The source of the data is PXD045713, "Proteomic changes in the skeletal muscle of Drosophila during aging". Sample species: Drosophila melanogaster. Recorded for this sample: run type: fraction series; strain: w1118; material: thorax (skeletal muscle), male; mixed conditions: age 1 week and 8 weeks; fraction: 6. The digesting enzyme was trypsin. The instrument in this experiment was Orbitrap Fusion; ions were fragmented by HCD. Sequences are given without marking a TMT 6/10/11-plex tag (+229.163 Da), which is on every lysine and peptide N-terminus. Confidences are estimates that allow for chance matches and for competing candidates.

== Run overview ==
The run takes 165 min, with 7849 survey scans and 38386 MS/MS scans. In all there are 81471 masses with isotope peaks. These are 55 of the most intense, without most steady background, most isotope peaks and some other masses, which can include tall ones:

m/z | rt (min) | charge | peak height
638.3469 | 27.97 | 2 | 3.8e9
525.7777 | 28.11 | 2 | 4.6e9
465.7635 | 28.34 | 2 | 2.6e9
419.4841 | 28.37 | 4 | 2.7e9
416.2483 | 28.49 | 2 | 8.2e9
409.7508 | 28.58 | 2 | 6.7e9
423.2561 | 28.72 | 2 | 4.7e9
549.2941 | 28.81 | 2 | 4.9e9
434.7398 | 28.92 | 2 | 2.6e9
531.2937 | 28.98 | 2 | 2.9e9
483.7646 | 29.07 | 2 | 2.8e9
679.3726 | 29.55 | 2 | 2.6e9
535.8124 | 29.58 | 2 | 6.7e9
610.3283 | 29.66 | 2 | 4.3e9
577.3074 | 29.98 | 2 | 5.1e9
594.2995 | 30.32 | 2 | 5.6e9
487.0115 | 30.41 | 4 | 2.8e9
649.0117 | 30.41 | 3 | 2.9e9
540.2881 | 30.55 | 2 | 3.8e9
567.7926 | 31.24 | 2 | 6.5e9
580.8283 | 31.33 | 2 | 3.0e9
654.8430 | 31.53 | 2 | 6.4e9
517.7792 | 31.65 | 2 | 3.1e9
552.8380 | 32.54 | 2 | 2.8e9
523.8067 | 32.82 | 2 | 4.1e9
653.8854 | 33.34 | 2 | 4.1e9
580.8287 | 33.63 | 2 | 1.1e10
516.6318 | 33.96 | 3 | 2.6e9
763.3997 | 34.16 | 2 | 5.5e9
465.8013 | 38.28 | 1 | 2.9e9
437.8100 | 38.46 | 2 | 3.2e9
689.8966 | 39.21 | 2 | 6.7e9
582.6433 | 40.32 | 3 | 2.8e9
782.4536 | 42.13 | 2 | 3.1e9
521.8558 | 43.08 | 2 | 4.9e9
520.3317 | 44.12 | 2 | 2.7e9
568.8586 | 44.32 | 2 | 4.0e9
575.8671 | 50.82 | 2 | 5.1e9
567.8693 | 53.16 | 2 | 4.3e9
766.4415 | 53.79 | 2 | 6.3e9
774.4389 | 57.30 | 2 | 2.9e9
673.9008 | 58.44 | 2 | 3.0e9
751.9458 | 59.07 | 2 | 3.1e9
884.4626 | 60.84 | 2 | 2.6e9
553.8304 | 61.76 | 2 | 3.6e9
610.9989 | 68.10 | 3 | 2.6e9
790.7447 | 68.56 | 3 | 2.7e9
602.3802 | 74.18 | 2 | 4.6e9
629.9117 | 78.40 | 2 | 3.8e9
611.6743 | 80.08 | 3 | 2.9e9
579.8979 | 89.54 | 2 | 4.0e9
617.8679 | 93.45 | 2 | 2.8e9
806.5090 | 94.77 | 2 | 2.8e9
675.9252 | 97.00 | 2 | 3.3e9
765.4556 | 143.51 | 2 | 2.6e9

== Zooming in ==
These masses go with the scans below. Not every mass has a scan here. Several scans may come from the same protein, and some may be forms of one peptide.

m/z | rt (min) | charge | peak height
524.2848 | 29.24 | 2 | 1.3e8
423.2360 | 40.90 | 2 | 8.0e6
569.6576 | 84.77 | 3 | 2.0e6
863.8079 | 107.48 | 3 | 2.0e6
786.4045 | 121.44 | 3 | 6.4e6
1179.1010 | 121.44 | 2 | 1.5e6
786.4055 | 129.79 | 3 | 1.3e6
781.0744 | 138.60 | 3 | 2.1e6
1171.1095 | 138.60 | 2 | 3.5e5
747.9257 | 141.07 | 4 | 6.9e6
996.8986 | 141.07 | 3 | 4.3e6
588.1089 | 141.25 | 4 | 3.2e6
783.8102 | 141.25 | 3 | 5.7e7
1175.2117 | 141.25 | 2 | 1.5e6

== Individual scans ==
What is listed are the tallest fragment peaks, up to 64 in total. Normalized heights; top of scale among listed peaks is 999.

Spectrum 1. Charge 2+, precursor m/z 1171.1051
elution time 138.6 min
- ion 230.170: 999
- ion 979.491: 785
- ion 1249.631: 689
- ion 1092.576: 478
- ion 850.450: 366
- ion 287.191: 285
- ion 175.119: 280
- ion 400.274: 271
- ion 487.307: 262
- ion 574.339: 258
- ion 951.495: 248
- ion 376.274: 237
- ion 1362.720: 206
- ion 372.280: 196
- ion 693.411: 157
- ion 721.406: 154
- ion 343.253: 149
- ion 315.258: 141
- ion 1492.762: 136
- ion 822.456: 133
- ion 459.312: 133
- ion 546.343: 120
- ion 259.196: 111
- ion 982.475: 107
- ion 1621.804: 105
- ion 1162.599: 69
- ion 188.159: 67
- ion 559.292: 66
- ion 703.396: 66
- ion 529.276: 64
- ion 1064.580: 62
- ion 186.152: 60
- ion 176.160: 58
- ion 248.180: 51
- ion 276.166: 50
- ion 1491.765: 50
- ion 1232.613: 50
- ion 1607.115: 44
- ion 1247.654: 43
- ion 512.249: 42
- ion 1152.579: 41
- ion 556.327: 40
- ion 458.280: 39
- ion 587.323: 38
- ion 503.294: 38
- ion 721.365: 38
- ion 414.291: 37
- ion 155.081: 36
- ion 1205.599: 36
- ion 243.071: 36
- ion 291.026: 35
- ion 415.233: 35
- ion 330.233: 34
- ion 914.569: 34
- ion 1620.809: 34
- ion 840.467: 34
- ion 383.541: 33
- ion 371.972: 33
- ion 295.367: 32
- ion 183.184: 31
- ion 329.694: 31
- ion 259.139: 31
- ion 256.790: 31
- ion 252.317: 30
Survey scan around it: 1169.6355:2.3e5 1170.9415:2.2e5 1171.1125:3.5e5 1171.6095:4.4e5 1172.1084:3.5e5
Fragment matches: 175.119 y1; 276.166 y2; 503.294 y4; 721.365 y6; 982.475 y8; 1152.579 y10; 1249.631 y11; 1362.720 y12; 1491.765 y13; 1620.809 y14; 287.191 b1; 400.274 b2; 487.307 b3; 574.339 b4; 721.406 b5; 850.450 b6; 979.491 b7; 1092.576 b8; 259.139 y2-NH3; 1232.613 y11-NH3; 556.327 b4-H2O; 703.396 b5-H2O; 259.196 a1; 372.280 a2; 459.312 a3; 546.343 a4; 693.411 a5; 822.456 a6; 951.495 a7; 1064.580 a8; 1162.599 parent-NH3^2; 155.081 int(PG); 415.233 int(PGLF); 529.276 int(PGLFN); 230.170 intact tag
Best hit: GLSSFEELPGLFNMSNITR, confident
Protein: Ras suppressor protein 1 (ics, Q9V428)

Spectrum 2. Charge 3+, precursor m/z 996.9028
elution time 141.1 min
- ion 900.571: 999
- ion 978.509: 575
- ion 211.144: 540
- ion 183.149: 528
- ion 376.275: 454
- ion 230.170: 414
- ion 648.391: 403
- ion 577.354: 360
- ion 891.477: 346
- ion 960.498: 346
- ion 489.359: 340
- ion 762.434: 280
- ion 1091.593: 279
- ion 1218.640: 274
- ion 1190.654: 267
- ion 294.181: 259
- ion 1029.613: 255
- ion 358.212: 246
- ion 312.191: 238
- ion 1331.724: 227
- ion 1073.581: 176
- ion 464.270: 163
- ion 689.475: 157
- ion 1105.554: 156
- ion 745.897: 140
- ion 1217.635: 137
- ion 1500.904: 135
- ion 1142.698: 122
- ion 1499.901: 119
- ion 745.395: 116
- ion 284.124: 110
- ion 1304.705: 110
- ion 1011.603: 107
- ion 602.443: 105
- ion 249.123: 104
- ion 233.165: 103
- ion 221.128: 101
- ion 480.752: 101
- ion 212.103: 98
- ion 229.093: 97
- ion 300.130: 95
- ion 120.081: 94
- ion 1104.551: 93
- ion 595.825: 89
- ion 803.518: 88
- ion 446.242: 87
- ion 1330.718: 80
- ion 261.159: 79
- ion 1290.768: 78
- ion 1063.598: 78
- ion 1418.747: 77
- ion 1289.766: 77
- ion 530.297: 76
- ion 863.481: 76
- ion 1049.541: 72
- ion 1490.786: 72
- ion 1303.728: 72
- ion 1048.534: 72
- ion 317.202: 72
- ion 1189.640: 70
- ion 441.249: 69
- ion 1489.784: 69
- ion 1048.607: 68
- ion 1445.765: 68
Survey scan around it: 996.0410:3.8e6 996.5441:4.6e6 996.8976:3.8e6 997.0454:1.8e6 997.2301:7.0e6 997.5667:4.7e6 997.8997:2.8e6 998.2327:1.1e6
Fragment matches: 376.275 y1; 489.359 y2; 602.443 y3; 689.475 y4; 803.518 y5; 900.571 y6; 1029.613 y7; 1142.698 y8; 1289.766 y9; 1499.901 y11; 317.202 b1; 464.270 b2; 577.354 b3; 648.391 b4; 762.434 b5; 891.477 b6; 978.509 b7; 1091.593 b8; 1190.654 b9; 1304.705 b10; 1418.747 b11; 1489.784 b12; 1011.603 y7-H2O; 960.498 b7-H2O; 1073.581 b8-H2O; 863.481 a6; 1063.598 a8; 183.149 int(PI-CO); 211.144 int(PI); 212.103 int(PN); 229.093 int(NN); 233.165 int(FL-CO); 261.159 int(FL); 300.130 int(NNA); 358.212 int(PIF); 441.249 int(IVNN); 446.242 int(FLAN); 120.081 imm(F); 230.170 intact tag; 1290.768 y9+i; 1490.786 b12+i; 1500.904 y11+i
Best hit: SFLANESIVNNAPIFIEPNSLLK, confident
Protein: DNA-binding protein modulo (mod, P13469)

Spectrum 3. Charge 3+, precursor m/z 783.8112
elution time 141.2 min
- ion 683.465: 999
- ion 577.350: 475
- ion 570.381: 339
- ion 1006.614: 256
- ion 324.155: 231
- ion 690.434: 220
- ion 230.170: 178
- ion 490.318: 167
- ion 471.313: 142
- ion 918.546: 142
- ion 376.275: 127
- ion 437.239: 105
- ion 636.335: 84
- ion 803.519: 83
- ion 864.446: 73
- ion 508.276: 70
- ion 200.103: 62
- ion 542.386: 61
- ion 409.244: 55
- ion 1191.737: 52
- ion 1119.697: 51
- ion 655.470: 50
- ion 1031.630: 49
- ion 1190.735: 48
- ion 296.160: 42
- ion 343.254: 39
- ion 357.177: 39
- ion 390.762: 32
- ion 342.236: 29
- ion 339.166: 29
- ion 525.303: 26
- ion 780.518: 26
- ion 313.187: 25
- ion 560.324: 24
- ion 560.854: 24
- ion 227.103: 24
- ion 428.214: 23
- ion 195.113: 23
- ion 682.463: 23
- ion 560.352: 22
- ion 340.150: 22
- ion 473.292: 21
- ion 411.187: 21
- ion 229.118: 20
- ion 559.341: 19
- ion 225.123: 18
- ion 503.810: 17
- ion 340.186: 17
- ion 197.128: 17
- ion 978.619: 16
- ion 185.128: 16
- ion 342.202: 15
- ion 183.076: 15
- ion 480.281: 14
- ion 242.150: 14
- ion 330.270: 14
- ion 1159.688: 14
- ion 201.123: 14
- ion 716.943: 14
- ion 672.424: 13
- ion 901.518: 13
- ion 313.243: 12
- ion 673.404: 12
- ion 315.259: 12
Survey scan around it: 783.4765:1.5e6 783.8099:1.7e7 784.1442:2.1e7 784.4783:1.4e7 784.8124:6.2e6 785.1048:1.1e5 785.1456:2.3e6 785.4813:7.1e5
Fragment matches: 376.275 y1; 490.318 y2; 577.350 y3; 690.434 y4; 803.519 y5; 918.546 y6; 1031.630 y7; 1159.688 y8; 343.254 b1; 471.313 b2; 570.381 b3; 683.465 b4; 780.518 b5; 1006.614 b7; 1119.697 b8; 1190.735 b9; 473.292 y2-NH3; 559.341 y3-H2O; 560.324 y3-NH3; 672.424 y4-H2O; 673.404 y4-NH3; 901.518 y6-NH3; 315.259 a1; 542.386 a3; 655.470 a4; 978.619 a7; 185.128 int(IA); 195.113 int(PP); 200.103 int(AQ); 201.123 int(LS); 227.103 int(PE); 229.118 int(LD); 242.150 int(QL); 313.187 int(IAQ); 324.155 int(PPE); 340.186 int(PEI); 342.202 int(LDL); 357.177 int(QLD); 428.214 int(AQLD); 437.239 int(LPPE); 508.276 int(PPEIA); 636.335 int(PPEIAQ); 230.170 intact tag; 1191.737 b9+i
Best hit: LQVLPPEIAQLDLLSNK, confident
Protein: Ras suppressor protein 1 (ics, Q9V428)

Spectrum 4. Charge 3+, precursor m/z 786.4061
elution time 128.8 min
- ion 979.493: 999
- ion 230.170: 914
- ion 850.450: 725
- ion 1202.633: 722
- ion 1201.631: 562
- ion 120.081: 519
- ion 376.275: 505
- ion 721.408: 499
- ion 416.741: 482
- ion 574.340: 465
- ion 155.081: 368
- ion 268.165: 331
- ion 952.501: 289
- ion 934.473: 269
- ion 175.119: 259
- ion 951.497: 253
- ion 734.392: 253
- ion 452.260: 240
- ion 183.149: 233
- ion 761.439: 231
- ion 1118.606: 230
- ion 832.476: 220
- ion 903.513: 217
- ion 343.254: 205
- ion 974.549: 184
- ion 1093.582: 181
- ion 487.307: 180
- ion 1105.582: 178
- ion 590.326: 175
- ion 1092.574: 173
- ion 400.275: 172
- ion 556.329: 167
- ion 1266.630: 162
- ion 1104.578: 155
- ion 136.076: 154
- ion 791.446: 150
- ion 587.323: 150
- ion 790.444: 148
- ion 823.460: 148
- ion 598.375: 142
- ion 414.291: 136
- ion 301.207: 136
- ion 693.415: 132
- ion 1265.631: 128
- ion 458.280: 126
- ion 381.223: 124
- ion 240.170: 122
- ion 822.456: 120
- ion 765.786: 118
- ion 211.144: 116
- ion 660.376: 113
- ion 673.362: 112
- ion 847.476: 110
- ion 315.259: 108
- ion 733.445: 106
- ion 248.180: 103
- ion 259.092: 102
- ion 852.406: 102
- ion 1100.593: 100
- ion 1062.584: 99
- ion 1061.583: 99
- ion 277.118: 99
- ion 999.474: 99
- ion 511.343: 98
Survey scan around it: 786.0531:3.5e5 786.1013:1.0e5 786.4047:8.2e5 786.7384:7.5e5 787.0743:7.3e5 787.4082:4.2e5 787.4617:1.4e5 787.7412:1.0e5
Compared with scan 1, this peptide measures about 16.00 Da heavier. The peaks in common include scan 1's b2, b3, b4, b5, b6, b7, b8 and y1. Shifted by that mass: that scan's y11 to 1265.631.
Fragment matches: 175.119 y1; 590.326 y5; 1265.631 y11; 400.275 b2; 487.307 b3; 574.340 b4; 721.408 b5; 850.450 b6; 979.493 b7; 1092.574 b8; 673.362 y6-CH4SO; 934.473 y8-CH4SO; 1104.578 y10-CH4SO; 1201.631 y11-CH4SO; 556.329 b4-H2O; 693.415 a5; 822.456 a6; 951.497 a7; 268.165 int(LPG); 120.081 imm(F); 230.170 intact tag; 952.501 a7+i; 1093.582 b8+i; 1105.582 y10-CH4SO+i; 1202.633 y11-CH4SO+i; 1266.630 y11+i
Best hit: GLSSFEELPGLFNM[Oxidation]SNITR, confident
Protein: Ras suppressor protein 1 (ics, Q9V428)

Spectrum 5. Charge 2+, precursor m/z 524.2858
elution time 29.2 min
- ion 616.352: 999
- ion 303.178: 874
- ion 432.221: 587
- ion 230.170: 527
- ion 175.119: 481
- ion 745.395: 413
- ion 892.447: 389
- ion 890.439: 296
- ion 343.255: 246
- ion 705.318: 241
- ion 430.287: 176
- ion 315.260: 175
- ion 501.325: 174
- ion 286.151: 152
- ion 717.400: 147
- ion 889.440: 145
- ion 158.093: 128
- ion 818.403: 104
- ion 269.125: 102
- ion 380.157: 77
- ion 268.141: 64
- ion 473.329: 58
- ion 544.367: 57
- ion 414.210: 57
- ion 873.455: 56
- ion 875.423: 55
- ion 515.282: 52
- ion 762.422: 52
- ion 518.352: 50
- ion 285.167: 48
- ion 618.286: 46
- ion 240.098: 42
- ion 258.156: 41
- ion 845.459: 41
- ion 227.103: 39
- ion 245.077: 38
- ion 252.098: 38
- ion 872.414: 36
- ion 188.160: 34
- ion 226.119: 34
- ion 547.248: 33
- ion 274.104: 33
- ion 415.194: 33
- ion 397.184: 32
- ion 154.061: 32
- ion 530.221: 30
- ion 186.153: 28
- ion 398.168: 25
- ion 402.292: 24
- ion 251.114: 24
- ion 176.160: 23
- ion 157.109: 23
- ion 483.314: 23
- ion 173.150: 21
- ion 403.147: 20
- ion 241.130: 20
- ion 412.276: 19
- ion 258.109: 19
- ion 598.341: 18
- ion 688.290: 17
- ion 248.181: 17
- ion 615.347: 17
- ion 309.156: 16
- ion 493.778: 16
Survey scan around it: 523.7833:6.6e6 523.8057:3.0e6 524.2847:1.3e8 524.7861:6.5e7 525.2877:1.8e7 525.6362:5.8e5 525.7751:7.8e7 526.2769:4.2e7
Fragment matches: 175.119 y1; 303.178 y2; 432.221 y3; 547.248 y4; 618.286 y5; 705.318 y6; 343.255 b1; 430.287 b2; 501.325 b3; 616.352 b4; 745.395 b5; 873.455 b6; 157.109 y1-H2O; 158.093 y1-NH3; 285.167 y2-H2O; 286.151 y2-NH3; 414.210 y3-H2O; 415.194 y3-NH3; 530.221 y4-NH3; 688.290 y6-NH3; 412.276 b2-H2O; 483.314 b3-H2O; 598.341 b4-H2O; 315.260 a1; 402.292 a2; 473.329 a3; 717.400 a5; 845.459 a6; 515.282 parent-H2O^2; 240.098 int(EQ-H2O); 245.077 int(DE); 258.109 int(EQ); 274.104 int(SAD); 403.147 int(SADE); 230.170 intact tag
Best hit: LSADEQR, confident
Protein: Uncharacterized protein (Dmel\CG15386, Q9VQ88)

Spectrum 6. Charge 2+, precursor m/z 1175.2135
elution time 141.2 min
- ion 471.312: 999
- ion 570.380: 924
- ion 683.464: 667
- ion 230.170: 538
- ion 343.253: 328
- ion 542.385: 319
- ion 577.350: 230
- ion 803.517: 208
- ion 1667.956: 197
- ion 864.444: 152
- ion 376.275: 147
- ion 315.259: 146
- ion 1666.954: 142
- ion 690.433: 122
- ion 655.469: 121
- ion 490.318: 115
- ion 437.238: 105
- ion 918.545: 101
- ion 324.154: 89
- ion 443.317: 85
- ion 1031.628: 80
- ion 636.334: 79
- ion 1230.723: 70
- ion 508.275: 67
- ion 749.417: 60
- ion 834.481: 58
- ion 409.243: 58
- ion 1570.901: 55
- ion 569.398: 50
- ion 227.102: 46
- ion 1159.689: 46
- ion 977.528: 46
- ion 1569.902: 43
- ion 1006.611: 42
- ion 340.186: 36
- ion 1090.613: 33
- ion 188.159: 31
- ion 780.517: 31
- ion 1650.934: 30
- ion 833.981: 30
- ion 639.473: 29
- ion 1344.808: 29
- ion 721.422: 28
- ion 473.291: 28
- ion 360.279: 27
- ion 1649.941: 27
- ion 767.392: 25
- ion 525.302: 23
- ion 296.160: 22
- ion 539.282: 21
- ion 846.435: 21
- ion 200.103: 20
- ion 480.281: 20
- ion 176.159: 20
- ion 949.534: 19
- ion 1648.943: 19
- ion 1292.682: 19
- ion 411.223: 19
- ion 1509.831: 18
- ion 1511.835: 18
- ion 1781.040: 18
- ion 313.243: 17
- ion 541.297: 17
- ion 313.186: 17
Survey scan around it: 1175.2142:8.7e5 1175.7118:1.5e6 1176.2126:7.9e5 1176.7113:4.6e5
The same neutral mass as scan 3, in a different charge state and at about the same time. The peaks in common include that scan's y1, y2, y3, y4, y5, y6, y7 and y8.
Fragment matches: 376.275 y1; 490.318 y2; 577.350 y3; 690.433 y4; 803.517 y5; 918.545 y6; 1031.628 y7; 1159.689 y8; 1230.723 y9; 1569.902 y12; 1666.954 y13; 833.981 y13^2; 343.253 b1; 471.312 b2; 570.380 b3; 683.464 b4; 780.517 b5; 1006.611 b7; 473.291 y2-NH3; 1648.943 y13-H2O; 1649.941 y13-NH3; 315.259 a1; 443.317 a2; 542.385 a3; 655.469 a4; 200.103 int(AQ); 227.102 int(PE); 313.186 int(IAQ); 324.154 int(PPE); 340.186 int(PEI); 411.223 int(PEIA); 437.238 int(LPPE); 508.275 int(PPEIA); 539.282 int(PEIAQ); 636.334 int(PPEIAQ); 230.170 intact tag; 834.481 y13^2+i; 1570.901 y12+i; 1650.934 y13-NH3+i; 1667.956 y13+i
Best hit: LQVLPPEIAQLDLLSNK, confident
Protein: Ras suppressor protein 1 (ics, Q9V428)

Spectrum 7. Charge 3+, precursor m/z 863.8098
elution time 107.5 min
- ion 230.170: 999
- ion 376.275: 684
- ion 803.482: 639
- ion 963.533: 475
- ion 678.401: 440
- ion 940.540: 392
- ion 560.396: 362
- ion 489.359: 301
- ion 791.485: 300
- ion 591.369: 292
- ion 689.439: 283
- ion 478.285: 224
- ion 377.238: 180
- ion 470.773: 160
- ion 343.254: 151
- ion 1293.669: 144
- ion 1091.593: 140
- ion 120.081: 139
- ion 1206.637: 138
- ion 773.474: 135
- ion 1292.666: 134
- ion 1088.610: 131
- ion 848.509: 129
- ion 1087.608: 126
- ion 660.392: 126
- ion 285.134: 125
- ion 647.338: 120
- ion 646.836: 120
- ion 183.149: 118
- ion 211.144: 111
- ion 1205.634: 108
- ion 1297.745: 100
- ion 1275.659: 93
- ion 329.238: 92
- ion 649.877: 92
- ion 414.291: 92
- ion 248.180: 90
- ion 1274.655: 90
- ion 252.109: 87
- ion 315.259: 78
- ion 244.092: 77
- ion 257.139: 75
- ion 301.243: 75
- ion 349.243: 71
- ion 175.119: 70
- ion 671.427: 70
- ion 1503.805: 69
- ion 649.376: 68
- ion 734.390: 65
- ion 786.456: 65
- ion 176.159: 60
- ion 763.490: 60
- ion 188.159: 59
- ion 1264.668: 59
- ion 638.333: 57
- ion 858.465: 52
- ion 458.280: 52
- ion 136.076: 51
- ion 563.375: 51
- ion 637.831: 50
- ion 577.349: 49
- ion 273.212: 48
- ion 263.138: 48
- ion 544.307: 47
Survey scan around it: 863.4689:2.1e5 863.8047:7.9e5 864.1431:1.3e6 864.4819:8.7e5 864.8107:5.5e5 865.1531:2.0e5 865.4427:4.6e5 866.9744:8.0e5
Fragment matches: 376.275 y1; 489.359 y2; 560.396 y3; 689.439 y4; 803.482 y5; 940.540 y6; 470.773 y6^2; 1087.608 y7; 544.307 y7^2; 1297.745 y9; 649.376 y9^2; 377.238 b1; 478.285 b2; 591.369 b3; 678.401 b4; 791.485 b5; 848.509 b6; 963.533 b7; 1091.593 b8; 1205.634 b9; 1292.666 b10; 671.427 y4-H2O; 786.456 y5-NH3; 660.392 b4-H2O; 773.474 b5-H2O; 1274.655 b10-H2O; 349.243 a1; 563.375 a3; 763.490 a5; 1264.668 a10; 183.149 int(PL-CO); 211.144 int(PL); 244.092 int(DQ); 252.109 int(HN); 257.139 int(FH-CO); 285.134 int(FH); 120.081 imm(F); 230.170 intact tag; 649.877 y9^2+i; 1088.610 y7+i; 1206.637 b9+i; 1275.659 b10-H2O+i; 1293.669 b10+i
Best hit: FTLSIGDQNSPLFHNEALK, confident
Protein: Vacuolar protein-sorting-associated protein 25 (Vps25, Q7JXV9)

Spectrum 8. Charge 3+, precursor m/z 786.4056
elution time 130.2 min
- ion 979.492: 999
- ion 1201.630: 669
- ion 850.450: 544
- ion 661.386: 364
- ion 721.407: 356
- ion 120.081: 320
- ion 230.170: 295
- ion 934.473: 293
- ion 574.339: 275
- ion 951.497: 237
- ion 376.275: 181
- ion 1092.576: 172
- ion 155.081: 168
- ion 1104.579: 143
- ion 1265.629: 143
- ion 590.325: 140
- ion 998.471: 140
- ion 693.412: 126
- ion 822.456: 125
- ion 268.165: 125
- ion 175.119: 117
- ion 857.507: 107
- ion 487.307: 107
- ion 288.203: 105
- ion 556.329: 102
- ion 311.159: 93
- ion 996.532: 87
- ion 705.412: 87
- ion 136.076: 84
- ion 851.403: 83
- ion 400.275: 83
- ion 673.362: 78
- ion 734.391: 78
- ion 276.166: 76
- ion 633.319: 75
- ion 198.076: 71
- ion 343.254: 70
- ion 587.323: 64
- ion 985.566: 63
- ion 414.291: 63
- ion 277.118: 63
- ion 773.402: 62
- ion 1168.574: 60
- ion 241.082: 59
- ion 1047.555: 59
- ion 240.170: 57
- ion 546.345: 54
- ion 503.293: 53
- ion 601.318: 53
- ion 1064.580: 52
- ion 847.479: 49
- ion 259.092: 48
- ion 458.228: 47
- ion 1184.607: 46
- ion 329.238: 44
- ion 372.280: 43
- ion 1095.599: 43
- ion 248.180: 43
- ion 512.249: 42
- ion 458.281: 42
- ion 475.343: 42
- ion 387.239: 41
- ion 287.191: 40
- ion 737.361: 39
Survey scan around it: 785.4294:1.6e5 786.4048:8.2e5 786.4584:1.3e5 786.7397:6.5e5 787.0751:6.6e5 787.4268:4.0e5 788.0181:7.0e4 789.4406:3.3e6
Same precursor as scan 4. Shared peaks include that scan's b4, b5, b6, b7, b8, y1, y5 and y11.
Fragment matches: 175.119 y1; 276.166 y2; 503.293 y4; 590.325 y5; 737.361 y6; 851.403 y7; 998.471 y8; 1168.574 y10; 1265.629 y11; 633.319 y11^2; 287.191 b1; 400.275 b2; 487.307 b3; 574.339 b4; 721.407 b5; 850.450 b6; 979.492 b7; 1092.576 b8; 673.362 y6-CH4SO; 934.473 y8-CH4SO; 1047.555 y9-CH4SO; 1104.579 y10-CH4SO; 1201.630 y11-CH4SO; 601.318 y11-CH4SO^2; 556.329 b4-H2O; 372.280 a2; 546.345 a4; 693.412 a5; 822.456 a6; 951.497 a7; 1064.580 a8; 155.081 int(PG); 241.082 int(EE-H2O); 259.092 int(EE); 268.165 int(LPG); 277.118 int(FE); 120.081 imm(F); 230.170 intact tag
Best hit: GLSSFEELPGLFNM[Oxidation]SNITR, confident
Protein: Ras suppressor protein 1 (ics, Q9V428)

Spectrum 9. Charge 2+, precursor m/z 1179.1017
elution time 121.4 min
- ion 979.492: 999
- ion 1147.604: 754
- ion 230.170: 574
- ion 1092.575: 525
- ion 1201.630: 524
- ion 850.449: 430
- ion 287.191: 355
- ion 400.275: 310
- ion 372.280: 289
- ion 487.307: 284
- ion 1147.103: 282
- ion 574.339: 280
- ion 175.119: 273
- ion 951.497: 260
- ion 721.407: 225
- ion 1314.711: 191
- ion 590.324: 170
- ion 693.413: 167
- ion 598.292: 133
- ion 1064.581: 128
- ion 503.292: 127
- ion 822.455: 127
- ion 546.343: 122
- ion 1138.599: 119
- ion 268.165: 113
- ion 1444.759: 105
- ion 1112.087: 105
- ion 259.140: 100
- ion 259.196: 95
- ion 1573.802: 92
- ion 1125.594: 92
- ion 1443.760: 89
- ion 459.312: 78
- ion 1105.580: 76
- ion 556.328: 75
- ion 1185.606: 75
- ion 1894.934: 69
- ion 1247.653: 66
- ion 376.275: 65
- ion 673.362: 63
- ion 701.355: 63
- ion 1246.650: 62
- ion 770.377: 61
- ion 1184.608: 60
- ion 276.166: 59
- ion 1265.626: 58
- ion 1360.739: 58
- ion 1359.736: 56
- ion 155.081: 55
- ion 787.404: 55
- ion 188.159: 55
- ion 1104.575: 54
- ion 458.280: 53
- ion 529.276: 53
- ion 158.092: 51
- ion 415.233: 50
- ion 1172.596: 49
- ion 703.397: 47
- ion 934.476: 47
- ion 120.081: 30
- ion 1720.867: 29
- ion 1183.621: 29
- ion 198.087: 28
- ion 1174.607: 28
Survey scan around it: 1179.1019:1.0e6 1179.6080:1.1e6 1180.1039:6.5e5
The same neutral mass as scan 8, in a different charge state, but 9 min earlier. The peaks in common include scan 8's b6, b7, b8, y1, y2, y4, y5 and y11.
Fragment matches: 175.119 y1; 276.166 y2; 503.292 y4; 590.324 y5; 1265.626 y11; 287.191 b1; 400.275 b2; 487.307 b3; 574.339 b4; 721.407 b5; 850.449 b6; 979.492 b7; 1092.575 b8; 1246.650 b10; 1359.736 b11; 158.092 y1-NH3; 259.140 y2-NH3; 673.362 y6-CH4SO; 787.404 y7-CH4SO; 934.476 y8-CH4SO; 1104.575 y10-CH4SO; 1201.630 y11-CH4SO; 1314.711 y12-CH4SO; 1443.760 y13-CH4SO; 556.328 b4-H2O; 703.397 b5-H2O; 259.196 a1; 372.280 a2; 459.312 a3; 546.343 a4; 693.413 a5; 822.455 a6; 951.497 a7; 1064.581 a8; 1147.103 parent-CH4SO^2; 155.081 int(PG); 268.165 int(LPG); 415.233 int(PGLF); 529.276 int(PGLFN); 120.081 imm(F); 230.170 intact tag; 1147.604 parent-CH4SO^2+i; 1247.653 b10+i; 1360.739 b11+i; 1444.759 y13-CH4SO+i
Best hit: GLSSFEELPGLFNM[Oxidation]SNITR, confident
Protein: Ras suppressor protein 1 (ics, Q9V428)

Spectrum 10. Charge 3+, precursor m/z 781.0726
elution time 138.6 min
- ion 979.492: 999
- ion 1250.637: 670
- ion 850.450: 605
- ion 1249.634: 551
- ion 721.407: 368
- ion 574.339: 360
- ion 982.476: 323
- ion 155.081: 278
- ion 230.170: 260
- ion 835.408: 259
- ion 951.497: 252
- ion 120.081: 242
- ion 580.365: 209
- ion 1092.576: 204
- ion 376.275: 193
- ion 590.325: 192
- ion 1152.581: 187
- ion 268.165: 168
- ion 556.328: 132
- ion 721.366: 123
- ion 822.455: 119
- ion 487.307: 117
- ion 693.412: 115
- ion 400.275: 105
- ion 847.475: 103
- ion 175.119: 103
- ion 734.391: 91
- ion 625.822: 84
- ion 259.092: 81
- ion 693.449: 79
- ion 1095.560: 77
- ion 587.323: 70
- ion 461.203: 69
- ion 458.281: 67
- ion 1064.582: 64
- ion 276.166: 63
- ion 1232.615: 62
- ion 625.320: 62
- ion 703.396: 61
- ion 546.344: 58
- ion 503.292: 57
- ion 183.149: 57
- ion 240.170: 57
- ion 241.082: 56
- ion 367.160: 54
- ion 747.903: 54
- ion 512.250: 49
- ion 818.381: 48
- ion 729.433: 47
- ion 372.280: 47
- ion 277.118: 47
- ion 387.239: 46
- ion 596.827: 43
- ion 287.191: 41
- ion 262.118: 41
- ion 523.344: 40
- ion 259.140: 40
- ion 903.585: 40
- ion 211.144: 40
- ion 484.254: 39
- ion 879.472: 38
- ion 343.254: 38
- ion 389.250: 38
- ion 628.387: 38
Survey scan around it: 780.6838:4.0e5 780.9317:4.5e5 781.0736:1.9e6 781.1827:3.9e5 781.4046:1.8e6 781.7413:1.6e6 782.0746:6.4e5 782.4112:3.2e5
Same neutral mass as scan 1, in a different charge state and at about the same time. Recurring here: scan 1's b8, y1, y2, y4, y6, y8, y10 and y11.
Fragment matches: 175.119 y1; 276.166 y2; 389.250 y3; 503.292 y4; 590.325 y5; 721.366 y6; 835.408 y7; 982.476 y8; 1095.560 y9; 1152.581 y10; 1249.634 y11; 625.320 y11^2; 287.191 b1; 400.275 b2; 487.307 b3; 574.339 b4; 721.407 b5; 850.450 b6; 979.492 b7; 1092.576 b8; 259.140 y2-NH3; 818.381 y7-NH3; 1232.615 y11-NH3; 556.328 b4-H2O; 703.396 b5-H2O; 372.280 a2; 546.344 a4; 693.412 a5; 822.455 a6; 951.497 a7; 1064.582 a8; 155.081 int(PG); 183.149 int(LP-CO); 211.144 int(LP); 241.082 int(EE-H2O); 259.092 int(EE); 262.118 int(FN); 268.165 int(LPG); 277.118 int(FE); 120.081 imm(F); 230.170 intact tag; 625.822 y11^2+i; 1250.637 y11+i
Best hit: GLSSFEELPGLFNMSNITR, confident
Protein: Ras suppressor protein 1 (ics, Q9V428)

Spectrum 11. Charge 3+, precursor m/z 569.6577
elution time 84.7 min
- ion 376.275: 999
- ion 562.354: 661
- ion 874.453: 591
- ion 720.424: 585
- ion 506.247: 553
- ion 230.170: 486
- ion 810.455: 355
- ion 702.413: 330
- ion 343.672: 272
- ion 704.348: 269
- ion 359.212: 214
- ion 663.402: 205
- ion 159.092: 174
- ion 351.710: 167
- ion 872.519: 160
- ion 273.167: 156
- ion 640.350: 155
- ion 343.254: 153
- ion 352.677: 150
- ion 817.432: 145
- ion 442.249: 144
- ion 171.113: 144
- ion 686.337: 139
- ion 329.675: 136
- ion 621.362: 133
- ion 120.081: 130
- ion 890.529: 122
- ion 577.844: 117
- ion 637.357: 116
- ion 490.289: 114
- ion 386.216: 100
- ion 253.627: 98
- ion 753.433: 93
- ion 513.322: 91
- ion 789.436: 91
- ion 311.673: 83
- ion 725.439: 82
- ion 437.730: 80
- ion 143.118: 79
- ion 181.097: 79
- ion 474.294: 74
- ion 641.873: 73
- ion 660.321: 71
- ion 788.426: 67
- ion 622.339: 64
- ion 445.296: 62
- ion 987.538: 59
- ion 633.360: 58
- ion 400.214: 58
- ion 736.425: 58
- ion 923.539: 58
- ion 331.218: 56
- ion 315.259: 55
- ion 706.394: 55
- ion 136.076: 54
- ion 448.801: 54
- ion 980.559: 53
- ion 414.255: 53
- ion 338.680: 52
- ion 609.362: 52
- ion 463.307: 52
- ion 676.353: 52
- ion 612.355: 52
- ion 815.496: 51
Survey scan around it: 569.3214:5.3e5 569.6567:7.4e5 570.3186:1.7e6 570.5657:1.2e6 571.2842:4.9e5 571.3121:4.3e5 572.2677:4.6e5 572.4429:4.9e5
Fragment matches: 376.275 y1; 562.354 y2; 663.402 y3; 720.424 y4; 890.529 y6; 359.212 b1; 506.247 b2; 704.348 b4; 817.432 b5; 874.453 b6; 987.538 b7; 273.167 y2-NH3^2; 702.413 y4-H2O; 351.710 y4-H2O^2; 815.496 y5-H2O; 872.519 y6-H2O; 442.249 b2-CH4SO; 640.350 b4-CH4SO; 686.337 b4-H2O; 753.433 b5-CH4SO; 810.455 b6-CH4SO; 923.539 b7-CH4SO; 980.559 b8-CH4SO; 331.218 a1; 676.353 a4; 789.436 a5; 143.118 int(LG-CO); 171.113 int(LG); 159.092 imm(W); 230.170 intact tag
Best hit: EM[Oxidation]PTLGLGTWK, confident
Protein: LD24696p (Ar4, Q7JVH6)

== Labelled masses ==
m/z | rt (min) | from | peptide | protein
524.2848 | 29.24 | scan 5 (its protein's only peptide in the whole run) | LSADEQR | Uncharacterized protein (Q9VQ88) (rests on one peptide)
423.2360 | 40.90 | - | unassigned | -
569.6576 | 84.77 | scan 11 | EM[Oxidation]PTLGLGTWK | Ar4
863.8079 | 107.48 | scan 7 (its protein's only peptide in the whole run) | FTLSIGDQNSPLFHNEALK | Vps25 (rests on one peptide)
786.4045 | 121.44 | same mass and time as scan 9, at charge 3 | GLSSFEELPGLFNM[Oxidation]SNITR | ics
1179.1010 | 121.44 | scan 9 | GLSSFEELPGLFNM[Oxidation]SNITR | ics
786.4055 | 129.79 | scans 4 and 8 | GLSSFEELPGLFNM[Oxidation]SNITR | ics
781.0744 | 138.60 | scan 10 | GLSSFEELPGLFNMSNITR | ics
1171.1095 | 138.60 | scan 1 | GLSSFEELPGLFNMSNITR | ics
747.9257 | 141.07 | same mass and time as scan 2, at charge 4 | SFLANESIVNNAPIFIEPNSLLK | mod
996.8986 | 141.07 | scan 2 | SFLANESIVNNAPIFIEPNSLLK | mod
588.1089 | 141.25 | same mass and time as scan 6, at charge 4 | LQVLPPEIAQLDLLSNK | ics
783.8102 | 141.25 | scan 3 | LQVLPPEIAQLDLLSNK | ics
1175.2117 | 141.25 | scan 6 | LQVLPPEIAQLDLLSNK | ics

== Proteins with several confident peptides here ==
- Scans 1, 3, 4, 6, 8, 9 and 10: 2 peptides of Ras suppressor protein 1 (ics, Q9V428). These scans cover residues 36-54 and 202-218 of its 283 residues.